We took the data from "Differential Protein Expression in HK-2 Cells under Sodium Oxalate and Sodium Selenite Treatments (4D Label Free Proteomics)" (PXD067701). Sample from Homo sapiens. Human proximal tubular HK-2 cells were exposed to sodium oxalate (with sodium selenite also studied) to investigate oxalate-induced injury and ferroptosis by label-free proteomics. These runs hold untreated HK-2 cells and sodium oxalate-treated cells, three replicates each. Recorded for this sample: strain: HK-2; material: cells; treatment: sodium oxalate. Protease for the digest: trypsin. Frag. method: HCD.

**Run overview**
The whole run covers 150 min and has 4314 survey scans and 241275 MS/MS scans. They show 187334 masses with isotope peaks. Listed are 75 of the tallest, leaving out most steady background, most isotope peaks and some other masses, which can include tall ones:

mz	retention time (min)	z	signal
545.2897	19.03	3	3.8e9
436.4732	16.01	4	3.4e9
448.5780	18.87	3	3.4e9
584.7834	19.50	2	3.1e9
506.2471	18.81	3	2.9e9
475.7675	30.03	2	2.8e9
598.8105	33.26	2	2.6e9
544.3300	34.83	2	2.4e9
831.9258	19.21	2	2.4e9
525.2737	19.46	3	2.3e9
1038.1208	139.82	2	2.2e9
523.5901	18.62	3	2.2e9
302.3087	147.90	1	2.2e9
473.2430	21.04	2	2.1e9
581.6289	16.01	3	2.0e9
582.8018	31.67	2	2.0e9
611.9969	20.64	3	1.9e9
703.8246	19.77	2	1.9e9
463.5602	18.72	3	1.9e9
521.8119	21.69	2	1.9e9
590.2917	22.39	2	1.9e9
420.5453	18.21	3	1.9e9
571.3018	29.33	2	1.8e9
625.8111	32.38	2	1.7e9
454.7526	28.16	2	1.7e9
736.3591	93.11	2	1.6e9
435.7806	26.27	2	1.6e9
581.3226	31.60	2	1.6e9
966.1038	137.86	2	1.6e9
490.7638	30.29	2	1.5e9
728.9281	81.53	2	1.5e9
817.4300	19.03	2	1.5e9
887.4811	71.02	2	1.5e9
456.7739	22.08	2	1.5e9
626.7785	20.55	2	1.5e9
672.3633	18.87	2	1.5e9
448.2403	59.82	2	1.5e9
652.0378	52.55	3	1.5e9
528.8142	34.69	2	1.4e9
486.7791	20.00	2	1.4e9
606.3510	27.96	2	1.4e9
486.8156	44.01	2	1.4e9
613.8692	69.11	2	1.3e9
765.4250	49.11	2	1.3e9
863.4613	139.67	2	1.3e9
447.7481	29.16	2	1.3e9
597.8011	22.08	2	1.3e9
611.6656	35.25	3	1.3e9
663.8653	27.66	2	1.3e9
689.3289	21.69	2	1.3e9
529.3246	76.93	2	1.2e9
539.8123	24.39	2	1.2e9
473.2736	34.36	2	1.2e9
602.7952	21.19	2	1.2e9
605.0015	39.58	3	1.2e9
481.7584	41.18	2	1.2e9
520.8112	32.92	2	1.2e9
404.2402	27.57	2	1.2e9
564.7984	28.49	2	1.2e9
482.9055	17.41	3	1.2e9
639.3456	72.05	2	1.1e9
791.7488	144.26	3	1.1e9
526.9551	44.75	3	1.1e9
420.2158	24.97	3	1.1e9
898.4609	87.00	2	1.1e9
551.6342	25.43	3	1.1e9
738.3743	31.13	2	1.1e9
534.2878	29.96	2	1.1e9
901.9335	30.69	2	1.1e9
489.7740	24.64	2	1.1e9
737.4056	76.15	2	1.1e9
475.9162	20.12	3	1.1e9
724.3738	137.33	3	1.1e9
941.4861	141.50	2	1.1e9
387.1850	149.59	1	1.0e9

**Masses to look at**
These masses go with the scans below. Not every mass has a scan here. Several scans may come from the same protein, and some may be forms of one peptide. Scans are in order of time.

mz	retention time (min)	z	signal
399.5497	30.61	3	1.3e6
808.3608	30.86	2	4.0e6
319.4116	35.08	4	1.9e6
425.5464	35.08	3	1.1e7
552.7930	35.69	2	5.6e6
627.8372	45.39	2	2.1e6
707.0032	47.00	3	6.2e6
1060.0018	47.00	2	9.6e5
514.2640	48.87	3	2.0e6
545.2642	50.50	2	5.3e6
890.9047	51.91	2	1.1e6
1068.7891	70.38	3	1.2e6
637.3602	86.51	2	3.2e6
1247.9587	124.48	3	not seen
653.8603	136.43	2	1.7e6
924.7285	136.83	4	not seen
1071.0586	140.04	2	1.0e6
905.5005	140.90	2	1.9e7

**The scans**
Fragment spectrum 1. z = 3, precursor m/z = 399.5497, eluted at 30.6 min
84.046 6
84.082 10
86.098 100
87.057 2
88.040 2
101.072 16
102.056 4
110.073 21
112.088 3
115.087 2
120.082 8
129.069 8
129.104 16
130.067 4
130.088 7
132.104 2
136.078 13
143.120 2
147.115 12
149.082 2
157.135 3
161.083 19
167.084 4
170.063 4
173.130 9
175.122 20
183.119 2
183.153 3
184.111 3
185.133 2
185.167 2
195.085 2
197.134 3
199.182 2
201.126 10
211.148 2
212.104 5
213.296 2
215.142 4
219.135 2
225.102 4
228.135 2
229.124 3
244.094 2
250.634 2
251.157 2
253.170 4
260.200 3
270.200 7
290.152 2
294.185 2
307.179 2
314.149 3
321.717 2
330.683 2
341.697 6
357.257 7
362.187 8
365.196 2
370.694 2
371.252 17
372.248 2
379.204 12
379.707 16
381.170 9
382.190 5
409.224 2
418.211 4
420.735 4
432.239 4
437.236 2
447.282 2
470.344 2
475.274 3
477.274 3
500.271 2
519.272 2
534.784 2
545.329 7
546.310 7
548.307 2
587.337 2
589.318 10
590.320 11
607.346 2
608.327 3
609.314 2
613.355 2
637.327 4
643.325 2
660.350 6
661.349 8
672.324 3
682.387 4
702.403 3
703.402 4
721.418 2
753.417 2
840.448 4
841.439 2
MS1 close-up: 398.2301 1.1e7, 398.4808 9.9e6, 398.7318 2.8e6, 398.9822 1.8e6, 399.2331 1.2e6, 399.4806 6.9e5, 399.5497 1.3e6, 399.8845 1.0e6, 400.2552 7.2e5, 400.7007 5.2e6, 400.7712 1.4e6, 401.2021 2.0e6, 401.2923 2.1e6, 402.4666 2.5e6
Peak assignments:
ion	m/z
imm(L/I)	86.098
imm(H)	110.073
y1	175.122
a2	101.072
b2	129.069
y4	545.329
y5²⁺	341.697
y3	432.239
y7²⁺	420.735
y5	682.387
y7	840.448
imm(R-NH3)	112.088
y8²⁺	477.274
imm(D)	88.040
int(LSAH)	409.224
b3	244.094
y9²⁺	534.784
y6	753.417
int(HLW)	437.236
Candidate: GADLSAHLWAR
Confidence: 95%
Source protein: Isoform 2 of 5'-nucleotidase domain-containing protein 2 (NT5DC2, Q9H857-2)

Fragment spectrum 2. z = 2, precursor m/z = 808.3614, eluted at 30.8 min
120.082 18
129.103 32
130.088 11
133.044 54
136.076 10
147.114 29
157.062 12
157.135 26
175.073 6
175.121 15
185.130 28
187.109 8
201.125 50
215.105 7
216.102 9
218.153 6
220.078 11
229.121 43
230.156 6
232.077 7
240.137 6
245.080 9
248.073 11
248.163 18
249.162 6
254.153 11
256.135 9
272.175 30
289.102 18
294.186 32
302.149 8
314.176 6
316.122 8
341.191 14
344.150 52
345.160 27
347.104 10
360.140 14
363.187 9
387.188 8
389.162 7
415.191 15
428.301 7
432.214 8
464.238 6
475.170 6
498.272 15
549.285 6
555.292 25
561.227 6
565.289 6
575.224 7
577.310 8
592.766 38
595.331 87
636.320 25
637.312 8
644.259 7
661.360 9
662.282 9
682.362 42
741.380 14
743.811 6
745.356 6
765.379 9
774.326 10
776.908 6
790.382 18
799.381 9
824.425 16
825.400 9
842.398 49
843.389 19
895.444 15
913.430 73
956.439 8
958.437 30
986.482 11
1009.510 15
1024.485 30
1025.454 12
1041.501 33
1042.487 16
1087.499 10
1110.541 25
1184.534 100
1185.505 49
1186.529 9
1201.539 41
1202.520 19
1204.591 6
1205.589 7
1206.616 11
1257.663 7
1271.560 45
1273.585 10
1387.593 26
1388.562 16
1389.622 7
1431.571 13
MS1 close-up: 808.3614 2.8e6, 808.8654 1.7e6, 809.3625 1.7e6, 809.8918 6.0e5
Peak assignments:
ion	m/z
y5	595.331
y8	913.430
imm(C(cam))	133.044
b3	344.150
a2	201.125
y7	842.398
b2	229.121
y6	682.362
y10	1201.539
y9	1041.501
y1-H2O	129.103
y2	294.186
y1	147.114
y12	1387.593
imm(F)	120.082
y4	498.272
b4	415.191
int(AC[+57.0215]Q)	360.140
y1-NH3	130.088
b7	774.326
int(DAC[+57.0215])	347.104
b5	575.224
int(DAC[+57.0215]Q)	475.170
Candidate: VEDAC[+57.0215]QAC[+57.0215]SPGFFK
Confidence: 99%
Source protein: Ephrin type-A receptor 2 (EPHA2, P29317)

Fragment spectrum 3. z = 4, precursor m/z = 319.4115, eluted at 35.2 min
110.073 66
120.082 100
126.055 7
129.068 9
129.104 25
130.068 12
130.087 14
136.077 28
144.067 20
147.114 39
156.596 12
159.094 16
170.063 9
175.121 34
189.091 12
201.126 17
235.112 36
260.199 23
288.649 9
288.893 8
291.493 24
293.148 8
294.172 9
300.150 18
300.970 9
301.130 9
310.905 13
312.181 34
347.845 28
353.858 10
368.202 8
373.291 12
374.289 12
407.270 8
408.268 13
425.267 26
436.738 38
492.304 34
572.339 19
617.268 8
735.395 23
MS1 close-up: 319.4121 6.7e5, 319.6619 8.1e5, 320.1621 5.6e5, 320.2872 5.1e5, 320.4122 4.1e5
Peak assignments:
ion	m/z
imm(F)	120.082
imm(H)	110.073
y6²⁺	436.738
y2	312.181
y1	175.121
imm(Y)	136.077
y3	425.267
y6³⁺	291.493
y5	735.395
y4	572.339
imm(W)	159.094
a2	189.091
y2²⁺	156.596
y2-H2O	294.172
y5²⁺	368.202
Candidate: DTWHYFLHR
Confidence: 99%
Source protein: Methylsterol monooxygenase 1 (MSMO1, Q15800)

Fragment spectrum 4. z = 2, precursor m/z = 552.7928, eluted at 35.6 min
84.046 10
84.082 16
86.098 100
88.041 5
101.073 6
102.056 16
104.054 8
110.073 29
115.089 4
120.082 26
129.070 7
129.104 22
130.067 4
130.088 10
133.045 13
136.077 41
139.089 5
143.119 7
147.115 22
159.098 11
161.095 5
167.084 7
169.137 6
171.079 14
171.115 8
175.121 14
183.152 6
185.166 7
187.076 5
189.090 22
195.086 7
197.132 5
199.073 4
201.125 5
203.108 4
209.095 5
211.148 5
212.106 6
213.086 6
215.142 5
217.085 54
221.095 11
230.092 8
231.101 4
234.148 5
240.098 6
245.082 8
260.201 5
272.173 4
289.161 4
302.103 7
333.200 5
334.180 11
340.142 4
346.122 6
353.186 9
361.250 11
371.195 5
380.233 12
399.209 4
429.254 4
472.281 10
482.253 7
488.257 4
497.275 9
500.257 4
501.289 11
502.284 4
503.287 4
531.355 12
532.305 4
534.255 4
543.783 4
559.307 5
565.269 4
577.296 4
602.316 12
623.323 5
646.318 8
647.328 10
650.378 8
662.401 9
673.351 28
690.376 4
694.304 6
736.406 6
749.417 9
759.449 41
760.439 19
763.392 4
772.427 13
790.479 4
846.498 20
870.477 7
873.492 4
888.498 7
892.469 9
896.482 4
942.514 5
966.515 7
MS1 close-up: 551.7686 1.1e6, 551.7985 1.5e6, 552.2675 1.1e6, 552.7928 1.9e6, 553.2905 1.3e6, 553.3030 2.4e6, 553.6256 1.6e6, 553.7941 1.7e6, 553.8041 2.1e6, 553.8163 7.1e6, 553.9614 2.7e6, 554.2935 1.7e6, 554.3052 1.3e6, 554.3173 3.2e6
Peak assignments:
ion	m/z
imm(L/I)	86.098
b2	217.085
y7	759.449
a2	189.090
y1-H2O	129.104
y1	147.115
imm(K-NH3)	84.082
imm(E)	102.056
y5	531.355
y7²⁺	380.233
y3	361.250
y1-NH3	130.088
imm(E-H2O)	84.046
y6	662.401
imm(M)	104.054
y8	888.498
y8-H2O	870.477
b3	346.122
y2	260.201
imm(D)	88.041
int(PMGIT)	500.257
int(PMGI)	399.209
parent-H2O²⁺	543.783
b2-H2O	199.073
Candidate: TDEPMGITLK
Confidence: 99%
Source protein: Peripheral plasma membrane protein CASK (CASK, O14936)

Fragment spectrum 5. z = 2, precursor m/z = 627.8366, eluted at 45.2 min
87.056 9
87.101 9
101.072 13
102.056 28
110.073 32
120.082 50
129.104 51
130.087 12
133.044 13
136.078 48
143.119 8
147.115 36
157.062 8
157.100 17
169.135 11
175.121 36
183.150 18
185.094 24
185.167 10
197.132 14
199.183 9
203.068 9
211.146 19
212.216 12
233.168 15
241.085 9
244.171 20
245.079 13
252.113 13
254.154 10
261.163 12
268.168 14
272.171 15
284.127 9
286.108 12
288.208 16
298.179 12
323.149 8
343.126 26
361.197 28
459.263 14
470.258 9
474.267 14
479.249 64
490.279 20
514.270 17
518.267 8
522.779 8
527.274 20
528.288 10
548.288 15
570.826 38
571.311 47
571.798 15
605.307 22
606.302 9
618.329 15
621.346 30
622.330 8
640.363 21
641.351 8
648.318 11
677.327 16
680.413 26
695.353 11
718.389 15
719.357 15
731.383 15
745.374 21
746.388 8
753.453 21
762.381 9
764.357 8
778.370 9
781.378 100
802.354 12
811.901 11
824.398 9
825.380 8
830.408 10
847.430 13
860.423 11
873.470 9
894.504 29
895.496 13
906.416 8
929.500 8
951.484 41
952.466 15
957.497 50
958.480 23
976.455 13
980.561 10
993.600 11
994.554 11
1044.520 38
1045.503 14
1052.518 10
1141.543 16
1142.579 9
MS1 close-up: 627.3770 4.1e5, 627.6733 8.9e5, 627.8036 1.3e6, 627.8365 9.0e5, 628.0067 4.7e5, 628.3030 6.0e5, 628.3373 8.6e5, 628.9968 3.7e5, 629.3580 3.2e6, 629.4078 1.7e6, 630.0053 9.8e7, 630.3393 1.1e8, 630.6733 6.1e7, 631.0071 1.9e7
Peak assignments:
ion	m/z
y7²⁺	479.249
y7	957.497
y8	1044.520
y1	175.121
y2	361.197
imm(E)	102.056
b2	211.146
a2	183.150
y9	1141.543
y5	731.383
imm(Q)	101.072
b3	298.179
y6	860.423
Candidate: IPSPELQEWR
Confidence: 99%
Source protein: Peripheral plasma membrane protein CASK (CASK, O14936) (or a close relative)

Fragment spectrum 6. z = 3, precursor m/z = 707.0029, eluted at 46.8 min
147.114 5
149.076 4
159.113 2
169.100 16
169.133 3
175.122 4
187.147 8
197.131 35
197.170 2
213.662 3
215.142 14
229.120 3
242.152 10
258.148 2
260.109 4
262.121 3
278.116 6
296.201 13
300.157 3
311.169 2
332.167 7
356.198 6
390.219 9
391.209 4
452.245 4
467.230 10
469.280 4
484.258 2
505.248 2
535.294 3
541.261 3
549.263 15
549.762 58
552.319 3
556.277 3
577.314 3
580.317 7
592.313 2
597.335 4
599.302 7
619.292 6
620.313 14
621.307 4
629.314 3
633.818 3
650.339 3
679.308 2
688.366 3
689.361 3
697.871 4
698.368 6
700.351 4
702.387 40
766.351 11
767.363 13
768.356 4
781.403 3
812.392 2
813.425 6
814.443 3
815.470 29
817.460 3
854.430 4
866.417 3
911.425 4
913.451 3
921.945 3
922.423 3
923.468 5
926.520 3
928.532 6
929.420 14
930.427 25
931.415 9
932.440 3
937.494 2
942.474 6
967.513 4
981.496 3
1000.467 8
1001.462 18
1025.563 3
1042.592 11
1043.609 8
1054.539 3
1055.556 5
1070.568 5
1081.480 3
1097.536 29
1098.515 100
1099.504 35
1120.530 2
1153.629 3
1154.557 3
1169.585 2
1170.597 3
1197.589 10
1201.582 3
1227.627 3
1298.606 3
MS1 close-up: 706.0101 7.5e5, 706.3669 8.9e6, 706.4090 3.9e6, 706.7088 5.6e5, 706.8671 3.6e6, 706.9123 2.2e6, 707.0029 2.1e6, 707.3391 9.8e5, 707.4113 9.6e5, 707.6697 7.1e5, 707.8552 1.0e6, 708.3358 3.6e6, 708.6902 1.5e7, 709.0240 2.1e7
Peak assignments:
ion	m/z
y16²⁺	930.427
y1	147.114
y9	923.468
y7²⁺	391.209
b2	260.109
y16-NH3²⁺	921.945
b16²⁺	922.423
y10	1054.539
y15²⁺	866.417
y7	781.403
y11	1201.582
y2-H2O	258.148
Candidate: MQQYTEHFMAAGYTAIEK
Confidence: 90%
Source protein: Ephrin type-A receptor 2 (EPHA2, P29317)
Probable second peptide in the scan: GALQNIIPASTGAAK [z=2] - b3 242.152, b5 484.258, b6 597.335, y8 702.387, y9 815.470, y11 1042.592

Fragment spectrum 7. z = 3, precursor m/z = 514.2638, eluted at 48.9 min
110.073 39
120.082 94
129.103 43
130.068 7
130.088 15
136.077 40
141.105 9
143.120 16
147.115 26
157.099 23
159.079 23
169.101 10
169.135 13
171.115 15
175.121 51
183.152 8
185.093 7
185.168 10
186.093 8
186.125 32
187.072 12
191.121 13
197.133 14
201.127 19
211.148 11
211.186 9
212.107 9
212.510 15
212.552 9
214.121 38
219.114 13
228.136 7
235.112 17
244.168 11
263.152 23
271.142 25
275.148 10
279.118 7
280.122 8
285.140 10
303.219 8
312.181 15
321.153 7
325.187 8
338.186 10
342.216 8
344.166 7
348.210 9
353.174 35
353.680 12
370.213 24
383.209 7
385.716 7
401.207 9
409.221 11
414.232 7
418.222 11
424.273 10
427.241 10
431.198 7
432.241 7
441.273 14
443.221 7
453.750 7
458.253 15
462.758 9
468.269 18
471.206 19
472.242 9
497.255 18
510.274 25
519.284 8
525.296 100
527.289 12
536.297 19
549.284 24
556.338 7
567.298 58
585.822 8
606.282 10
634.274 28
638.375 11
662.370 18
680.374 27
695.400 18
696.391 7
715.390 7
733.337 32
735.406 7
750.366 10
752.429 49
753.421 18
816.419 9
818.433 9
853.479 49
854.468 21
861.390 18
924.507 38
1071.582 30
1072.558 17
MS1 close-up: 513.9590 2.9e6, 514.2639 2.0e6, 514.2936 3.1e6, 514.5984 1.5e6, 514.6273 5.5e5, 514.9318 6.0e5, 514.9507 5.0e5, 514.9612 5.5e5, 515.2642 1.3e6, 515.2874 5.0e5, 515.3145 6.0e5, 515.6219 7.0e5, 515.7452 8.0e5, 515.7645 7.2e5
Peak assignments:
ion	m/z
imm(F)	120.082
y5	567.298
y1	175.121
imm(Y)	136.077
imm(H)	110.073
b6	733.337
b5	634.274
y6	680.374
y4	510.274
y5-H2O	549.284
a2	159.079
b4	471.206
y6-H2O	662.370
b7	861.390
b2	187.072
y3	409.221
y5-H2O²⁺	275.148
y2	338.186
b7²⁺	431.198
y2-NH3	321.153
Candidate: DAFHYVQLGTAYR
Confidence: 99%
Source protein: Isoform 2 of 5'-nucleotidase domain-containing protein 2 (NT5DC2, Q9H857-2) (or a close relative)

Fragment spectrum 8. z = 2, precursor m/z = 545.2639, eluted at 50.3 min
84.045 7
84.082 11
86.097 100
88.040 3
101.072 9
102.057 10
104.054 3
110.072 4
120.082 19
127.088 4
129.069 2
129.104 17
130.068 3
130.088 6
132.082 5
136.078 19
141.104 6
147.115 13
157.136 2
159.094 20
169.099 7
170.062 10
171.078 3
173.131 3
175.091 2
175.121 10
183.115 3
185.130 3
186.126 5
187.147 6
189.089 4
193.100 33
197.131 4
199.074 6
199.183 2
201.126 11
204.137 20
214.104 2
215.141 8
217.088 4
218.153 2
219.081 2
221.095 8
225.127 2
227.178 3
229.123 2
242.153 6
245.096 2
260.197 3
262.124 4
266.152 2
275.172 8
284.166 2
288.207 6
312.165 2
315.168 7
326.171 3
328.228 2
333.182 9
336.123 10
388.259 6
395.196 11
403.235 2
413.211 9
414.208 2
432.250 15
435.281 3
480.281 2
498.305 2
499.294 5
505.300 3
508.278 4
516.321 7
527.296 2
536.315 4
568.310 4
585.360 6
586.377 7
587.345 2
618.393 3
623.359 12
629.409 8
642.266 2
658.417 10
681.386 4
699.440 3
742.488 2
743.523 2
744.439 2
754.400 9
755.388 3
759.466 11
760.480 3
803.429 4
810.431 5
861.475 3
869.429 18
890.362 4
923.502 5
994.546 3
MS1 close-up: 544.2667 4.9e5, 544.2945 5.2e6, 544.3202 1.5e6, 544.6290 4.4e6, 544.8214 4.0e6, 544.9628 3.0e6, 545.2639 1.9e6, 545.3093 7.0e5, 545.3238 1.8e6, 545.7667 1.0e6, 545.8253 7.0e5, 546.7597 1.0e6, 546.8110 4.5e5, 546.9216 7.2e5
Peak assignments:
ion	m/z
imm(L/I)	86.097
a2	193.100
imm(Y)	136.078
imm(F)	120.082
y7	869.429
y5	623.359
y1	175.121
b3	336.123
y6	754.400
b2	221.095
y2	288.207
imm(M)	104.054
imm(D)	88.040
Candidate: GYDMSTFIR
Confidence: 85%
Other candidates: none of these (15%)
Source protein: Phosphatidylinositol-binding clathrin assembly protein (PICALM, Q13492) (or a close relative)

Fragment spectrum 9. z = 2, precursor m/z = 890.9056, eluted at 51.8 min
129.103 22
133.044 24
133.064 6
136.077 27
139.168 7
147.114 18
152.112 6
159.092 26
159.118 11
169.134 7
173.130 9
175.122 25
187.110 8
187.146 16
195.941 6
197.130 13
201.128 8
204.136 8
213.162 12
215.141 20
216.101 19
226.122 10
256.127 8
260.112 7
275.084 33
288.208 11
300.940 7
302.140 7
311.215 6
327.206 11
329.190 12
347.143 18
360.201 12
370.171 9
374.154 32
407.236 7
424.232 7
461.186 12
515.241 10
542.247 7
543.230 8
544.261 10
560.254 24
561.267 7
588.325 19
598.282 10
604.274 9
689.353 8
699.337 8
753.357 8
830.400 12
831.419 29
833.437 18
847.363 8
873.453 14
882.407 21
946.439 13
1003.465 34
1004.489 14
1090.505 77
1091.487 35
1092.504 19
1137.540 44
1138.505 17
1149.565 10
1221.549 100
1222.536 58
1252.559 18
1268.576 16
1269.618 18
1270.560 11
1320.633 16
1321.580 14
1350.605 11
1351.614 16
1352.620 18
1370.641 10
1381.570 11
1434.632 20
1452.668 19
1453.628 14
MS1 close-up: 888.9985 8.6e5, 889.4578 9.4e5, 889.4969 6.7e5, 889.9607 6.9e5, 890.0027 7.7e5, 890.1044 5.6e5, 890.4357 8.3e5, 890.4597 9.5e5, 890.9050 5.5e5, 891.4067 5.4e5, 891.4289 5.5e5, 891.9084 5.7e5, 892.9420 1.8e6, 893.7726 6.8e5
Peak assignments:
ion	m/z
y10	1221.549
y9	1090.505
y8	1003.465
int(VC[+57.0215]N)	374.154
y6	831.419
imm(W)	159.092
y1	175.122
imm(C(cam))	133.044
b5	560.254
y12	1434.632
y4	588.325
b3	347.143
y11	1320.633
y7	946.439
b4	461.186
y2	288.208
b5-NH3	543.230
b2	187.110
y14²⁺	847.363
b5-H2O	542.247
Candidate: SVC[+57.0215]NVMSGDQDNWLR
Confidence: 99%
Source protein: Ephrin type-A receptor 2 (EPHA2, P29317)

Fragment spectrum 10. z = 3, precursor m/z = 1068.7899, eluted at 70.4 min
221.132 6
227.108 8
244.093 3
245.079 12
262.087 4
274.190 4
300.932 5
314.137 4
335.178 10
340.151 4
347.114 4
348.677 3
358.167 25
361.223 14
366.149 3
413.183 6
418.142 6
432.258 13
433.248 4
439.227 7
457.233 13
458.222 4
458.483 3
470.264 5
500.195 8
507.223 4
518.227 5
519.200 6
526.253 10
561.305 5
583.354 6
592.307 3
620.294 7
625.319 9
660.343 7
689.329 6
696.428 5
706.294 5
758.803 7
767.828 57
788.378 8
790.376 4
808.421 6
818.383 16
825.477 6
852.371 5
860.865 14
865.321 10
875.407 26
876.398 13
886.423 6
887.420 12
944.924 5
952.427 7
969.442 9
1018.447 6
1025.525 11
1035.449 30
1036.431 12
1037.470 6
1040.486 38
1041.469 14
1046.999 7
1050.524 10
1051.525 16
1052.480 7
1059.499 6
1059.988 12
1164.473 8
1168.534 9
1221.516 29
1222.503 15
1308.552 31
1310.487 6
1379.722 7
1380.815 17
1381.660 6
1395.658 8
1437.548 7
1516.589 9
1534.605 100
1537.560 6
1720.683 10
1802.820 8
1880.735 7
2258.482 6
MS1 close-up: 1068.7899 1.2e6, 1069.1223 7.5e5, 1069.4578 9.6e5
Peak assignments:
ion	m/z
y14	1534.605
y14²⁺	767.828
y12	1308.552
y9	1035.449
y11	1221.516
y8	875.407
b3	358.167
y7	818.383
y3	361.223
y15²⁺	860.865
b4	457.233
y4	432.258
b2	245.079
y15	1720.683
y14-H2O	1516.589
y10	1164.473
b7-H2O	788.378
y14-H2O²⁺	758.803
b5	620.294
y13	1437.548
y16	1880.735
b4-H2O	439.227
b6-H2O	689.329
int(WPE)	413.183
int(C[+57.0215]EQ)	418.142
y5	561.305
y9²⁺	518.227
y2	274.190
b3-H2O	340.151
int(PES)	314.137
int(TC[+57.0215])	262.087
a5	592.307
Candidate: EDIVYSVTC[+57.0215]EQC[+57.0215]WPESGEC[+57.0215]GPC[+57.0215]EASVR
Confidence: 99%
Source protein: Ephrin type-A receptor 2 (EPHA2, P29317)

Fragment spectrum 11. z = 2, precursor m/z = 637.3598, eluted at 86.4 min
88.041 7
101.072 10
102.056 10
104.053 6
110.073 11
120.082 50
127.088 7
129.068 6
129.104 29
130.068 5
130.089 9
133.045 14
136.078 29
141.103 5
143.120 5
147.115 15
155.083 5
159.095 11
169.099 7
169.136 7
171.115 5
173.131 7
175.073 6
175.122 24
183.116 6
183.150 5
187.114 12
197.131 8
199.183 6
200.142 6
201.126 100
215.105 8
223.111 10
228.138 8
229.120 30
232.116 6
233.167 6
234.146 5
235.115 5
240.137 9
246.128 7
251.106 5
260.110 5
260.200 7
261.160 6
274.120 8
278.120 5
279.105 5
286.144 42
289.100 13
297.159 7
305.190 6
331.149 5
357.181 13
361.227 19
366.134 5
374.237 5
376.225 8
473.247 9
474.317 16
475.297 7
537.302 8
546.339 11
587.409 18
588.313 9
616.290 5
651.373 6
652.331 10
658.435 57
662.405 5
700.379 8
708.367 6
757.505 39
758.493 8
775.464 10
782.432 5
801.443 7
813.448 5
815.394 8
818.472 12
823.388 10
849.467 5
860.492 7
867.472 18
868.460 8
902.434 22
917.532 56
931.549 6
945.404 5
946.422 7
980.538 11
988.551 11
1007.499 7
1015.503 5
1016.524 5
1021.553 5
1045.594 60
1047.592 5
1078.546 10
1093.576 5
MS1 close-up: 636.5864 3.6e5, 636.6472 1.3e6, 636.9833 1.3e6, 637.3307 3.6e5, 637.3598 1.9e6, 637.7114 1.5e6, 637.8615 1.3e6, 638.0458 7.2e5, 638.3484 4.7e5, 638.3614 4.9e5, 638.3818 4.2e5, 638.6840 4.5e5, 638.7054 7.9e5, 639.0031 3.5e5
Peak assignments:
ion	m/z
a2	201.126
y10	1045.594
y6	658.435
y8	917.532
b3	286.144
y7	757.505
b2	229.120
y1	175.122
y3	361.227
y4	474.317
imm(C(cam))	133.045
b4	357.181
int(GAC[+57.0215])	289.100
a1	88.041
b6	616.290
int(AC[+57.0215]V)	331.149
Candidate: DIGAC[+57.0215]VALLSVR
Confidence: 99%
Source protein: Ephrin type-A receptor 2 (EPHA2, P29317)

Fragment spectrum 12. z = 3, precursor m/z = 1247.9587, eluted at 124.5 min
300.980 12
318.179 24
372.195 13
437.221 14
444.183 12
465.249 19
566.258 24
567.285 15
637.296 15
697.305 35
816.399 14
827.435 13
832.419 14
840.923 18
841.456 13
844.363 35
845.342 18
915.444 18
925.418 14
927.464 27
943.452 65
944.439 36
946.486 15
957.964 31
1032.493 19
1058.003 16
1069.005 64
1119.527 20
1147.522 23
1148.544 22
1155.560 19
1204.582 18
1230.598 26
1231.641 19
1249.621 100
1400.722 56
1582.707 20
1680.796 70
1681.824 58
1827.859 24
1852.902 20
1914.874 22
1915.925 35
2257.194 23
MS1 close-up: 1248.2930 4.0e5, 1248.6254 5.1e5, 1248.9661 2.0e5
Peak assignments:
ion	m/z
y16	1680.796
b8	943.452
b16-H2O	1681.824
b7	844.363
b6	697.305
y18²⁺	957.964
y8	927.464
b17	1827.859
b5	566.258
y3	318.179
b10	1147.522
a10	1119.527
y4	465.249
y22²⁺	1155.560
y16²⁺	840.923
a8	915.444
b4	437.221
b8-H2O	925.418
Candidate: TPTHEMFVGFTPSPVAQPHPSAGLNVDFESVFGNK
Confidence: 90%
Source protein: Phosphatidylinositol-binding clathrin assembly protein (PICALM, Q13492)

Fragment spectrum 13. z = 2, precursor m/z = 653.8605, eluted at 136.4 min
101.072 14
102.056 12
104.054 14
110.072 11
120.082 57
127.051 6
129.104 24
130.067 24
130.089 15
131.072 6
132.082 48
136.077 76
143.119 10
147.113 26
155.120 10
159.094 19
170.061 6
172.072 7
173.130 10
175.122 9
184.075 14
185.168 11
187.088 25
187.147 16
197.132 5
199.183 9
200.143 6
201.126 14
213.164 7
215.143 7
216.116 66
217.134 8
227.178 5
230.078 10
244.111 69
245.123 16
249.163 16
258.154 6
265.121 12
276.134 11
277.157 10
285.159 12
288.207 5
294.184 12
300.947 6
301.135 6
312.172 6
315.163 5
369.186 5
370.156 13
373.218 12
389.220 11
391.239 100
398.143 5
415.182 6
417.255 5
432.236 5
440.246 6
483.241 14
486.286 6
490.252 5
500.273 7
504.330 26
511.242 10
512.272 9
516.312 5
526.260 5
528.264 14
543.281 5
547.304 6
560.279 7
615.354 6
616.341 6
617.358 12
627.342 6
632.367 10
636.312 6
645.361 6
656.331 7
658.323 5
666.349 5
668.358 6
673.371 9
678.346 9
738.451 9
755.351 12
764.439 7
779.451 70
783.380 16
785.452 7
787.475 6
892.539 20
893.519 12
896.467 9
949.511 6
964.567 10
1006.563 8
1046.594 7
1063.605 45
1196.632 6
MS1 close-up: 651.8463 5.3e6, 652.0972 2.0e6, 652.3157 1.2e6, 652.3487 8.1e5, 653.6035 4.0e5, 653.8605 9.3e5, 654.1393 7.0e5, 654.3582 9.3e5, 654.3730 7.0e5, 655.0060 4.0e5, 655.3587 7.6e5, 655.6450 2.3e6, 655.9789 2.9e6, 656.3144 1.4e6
Peak assignments:
ion	m/z
y3	391.239
y6	779.451
b2	244.111
a2	216.116
imm(F)	120.082
y9	1063.605
y1	147.113
y4	504.330
y1-H2O	129.104
y7	892.539
imm(W)	159.094
y1-NH3	130.089
imm(Q)	101.072
b5	528.264
y2	294.184
int(GNI)	285.159
int(IFQ)	389.220
b5-NH3	511.242
y2-NH3	277.157
y8	1006.563
y9-NH3	1046.594
y5-NH3	615.354
b3	301.135
b4	415.182
b4-NH3	398.143
Candidate: GWGNIFQLPFK
Confidence: 99%
Source protein: Protein unc-93 homolog B1 (UNC93B1, Q9H1C4)

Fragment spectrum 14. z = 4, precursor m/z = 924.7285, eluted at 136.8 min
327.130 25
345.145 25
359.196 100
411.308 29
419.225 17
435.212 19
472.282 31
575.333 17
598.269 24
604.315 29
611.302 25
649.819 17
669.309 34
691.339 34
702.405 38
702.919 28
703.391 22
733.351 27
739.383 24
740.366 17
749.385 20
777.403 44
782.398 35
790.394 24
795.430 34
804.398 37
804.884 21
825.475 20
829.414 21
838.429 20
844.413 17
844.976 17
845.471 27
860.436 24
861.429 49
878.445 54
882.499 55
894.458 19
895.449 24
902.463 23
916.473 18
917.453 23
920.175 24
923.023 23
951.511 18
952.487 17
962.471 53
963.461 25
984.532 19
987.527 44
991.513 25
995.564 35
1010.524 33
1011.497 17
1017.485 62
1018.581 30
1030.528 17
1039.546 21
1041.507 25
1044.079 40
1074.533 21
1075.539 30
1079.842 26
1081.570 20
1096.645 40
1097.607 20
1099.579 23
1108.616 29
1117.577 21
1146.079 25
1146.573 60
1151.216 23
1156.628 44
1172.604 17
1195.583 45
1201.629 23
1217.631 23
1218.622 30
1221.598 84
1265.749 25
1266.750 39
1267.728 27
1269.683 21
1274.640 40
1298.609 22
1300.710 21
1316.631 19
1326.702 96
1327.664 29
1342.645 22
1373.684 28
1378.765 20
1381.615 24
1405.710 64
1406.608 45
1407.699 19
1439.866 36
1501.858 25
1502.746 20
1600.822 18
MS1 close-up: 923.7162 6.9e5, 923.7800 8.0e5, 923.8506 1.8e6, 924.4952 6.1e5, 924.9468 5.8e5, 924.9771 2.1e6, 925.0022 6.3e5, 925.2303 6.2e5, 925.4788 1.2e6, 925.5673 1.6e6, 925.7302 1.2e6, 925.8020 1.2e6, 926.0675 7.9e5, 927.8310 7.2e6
Peak assignments:
ion	m/z
b11	1221.598
b13	1405.710
y12	1146.573
b8	878.445
y10	962.471
b7	777.403
y13	1274.640
y11	1075.539
y7	604.315
y14	1373.684
y8	733.351
b9	991.513
b11²⁺	611.302
y22²⁺	1146.079
b8-H2O	860.436
b14	1502.746
b12-H2O	1316.631
y16	1600.822
y5	419.225
y23-H2O²⁺	1172.604
Candidate: RTEGFSVTLDDLAPDTTYLVQVQALTQEGQGAGSK
Confidence: 90%
Source protein: Ephrin type-A receptor 2 (EPHA2, P29317)

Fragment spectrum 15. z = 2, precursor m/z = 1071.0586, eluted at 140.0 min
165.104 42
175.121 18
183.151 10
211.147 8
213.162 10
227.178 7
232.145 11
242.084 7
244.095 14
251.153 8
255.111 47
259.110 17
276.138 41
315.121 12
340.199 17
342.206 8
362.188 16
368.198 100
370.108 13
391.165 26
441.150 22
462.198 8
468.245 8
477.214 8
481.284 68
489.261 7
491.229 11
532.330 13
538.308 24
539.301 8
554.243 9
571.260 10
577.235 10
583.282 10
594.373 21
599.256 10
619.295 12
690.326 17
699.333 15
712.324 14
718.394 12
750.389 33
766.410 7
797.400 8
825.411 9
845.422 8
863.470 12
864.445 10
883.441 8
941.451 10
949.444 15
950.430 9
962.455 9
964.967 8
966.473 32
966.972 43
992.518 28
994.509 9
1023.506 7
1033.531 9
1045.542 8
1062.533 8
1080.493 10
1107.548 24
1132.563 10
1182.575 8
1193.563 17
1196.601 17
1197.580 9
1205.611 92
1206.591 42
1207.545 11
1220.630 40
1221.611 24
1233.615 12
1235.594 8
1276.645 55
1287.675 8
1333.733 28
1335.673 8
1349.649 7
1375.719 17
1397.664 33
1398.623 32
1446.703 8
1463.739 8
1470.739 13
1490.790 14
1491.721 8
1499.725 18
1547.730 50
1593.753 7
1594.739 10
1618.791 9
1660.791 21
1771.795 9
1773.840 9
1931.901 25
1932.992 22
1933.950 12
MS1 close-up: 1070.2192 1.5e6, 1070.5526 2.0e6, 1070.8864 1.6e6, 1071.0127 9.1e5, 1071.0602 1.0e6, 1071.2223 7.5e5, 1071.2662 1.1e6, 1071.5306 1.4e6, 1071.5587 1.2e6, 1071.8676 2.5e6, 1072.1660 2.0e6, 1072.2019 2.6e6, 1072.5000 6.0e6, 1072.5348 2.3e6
Peak assignments:
ion	m/z
y1	175.121
y10	1196.601
y4	532.330
y6	718.394
b2	213.162
y9	1033.531
y14	1618.791
y15²⁺	883.441
parent-NH3²⁺	1062.533
y16²⁺	964.967
Candidate: VLYFGDHLYSDLADLMLR
Confidence: 90%
Source protein: Isoform 2 of 5'-nucleotidase domain-containing protein 2 (NT5DC2, Q9H857-2) (or a close relative)

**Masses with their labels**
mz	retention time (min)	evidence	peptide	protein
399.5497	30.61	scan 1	GADLSAHLWAR	NT5DC2
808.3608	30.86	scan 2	VEDAC[+57.0215]QAC[+57.0215]SPGFFK	EPHA2
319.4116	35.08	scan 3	DTWHYFLHR	MSMO1
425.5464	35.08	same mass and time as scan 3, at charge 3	DTWHYFLHR	MSMO1
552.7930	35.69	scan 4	TDEPMGITLK	CASK
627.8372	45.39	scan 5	IPSPELQEWR	CASK (or a close relative)
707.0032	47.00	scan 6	MQQYTEHFMAAGYTAIEK	EPHA2
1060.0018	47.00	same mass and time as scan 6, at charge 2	MQQYTEHFMAAGYTAIEK	EPHA2
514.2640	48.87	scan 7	DAFHYVQLGTAYR	NT5DC2 (or a close relative)
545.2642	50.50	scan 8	GYDMSTFIR	PICALM (or a close relative)
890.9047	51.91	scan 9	SVC[+57.0215]NVMSGDQDNWLR	EPHA2
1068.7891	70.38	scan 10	EDIVYSVTC[+57.0215]EQC[+57.0215]WPESGEC[+57.0215]GPC[+57.0215]EASVR	EPHA2
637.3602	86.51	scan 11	DIGAC[+57.0215]VALLSVR	EPHA2
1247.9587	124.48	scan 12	TPTHEMFVGFTPSPVAQPHPSAGLNVDFESVFGNK	PICALM
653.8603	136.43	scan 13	GWGNIFQLPFK	UNC93B1
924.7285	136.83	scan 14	RTEGFSVTLDDLAPDTTYLVQVQALTQEGQGAGSK	EPHA2
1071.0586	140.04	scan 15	VLYFGDHLYSDLADLMLR	NT5DC2 (or a close relative)
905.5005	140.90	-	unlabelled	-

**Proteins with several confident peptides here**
- Scans 1, 7 and 15: 3 peptides of Isoform 2 of 5'-nucleotidase domain-containing protein 2 (NT5DC2, Q9H857-2). These scans cover residues 58-68, 171-183 and 390-407 of its 557 residues. 2 of the peptides could also come from a close relative.
- Scans 2, 6, 9, 10, 11 and 14: 6 peptides of Ephrin type-A receptor 2 (EPHA2, P29317). These scans cover residues 68-82, 184-195, 269-282, 358-384, 486-520 and 918-935 of its 976 residues.
- Scans 4 and 5: 2 peptides of Peripheral plasma membrane protein CASK (CASK, O14936). These scans cover residues 497-506 and 672-681 of its 926 residues. 1 of the peptides could also come from a close relative.
- Scans 8 and 12: 2 peptides of Phosphatidylinositol-binding clathrin assembly protein (PICALM, Q13492). These scans cover residues 117-125 and 462-496 of its 652 residues. 1 of the peptides could also come from a close relative.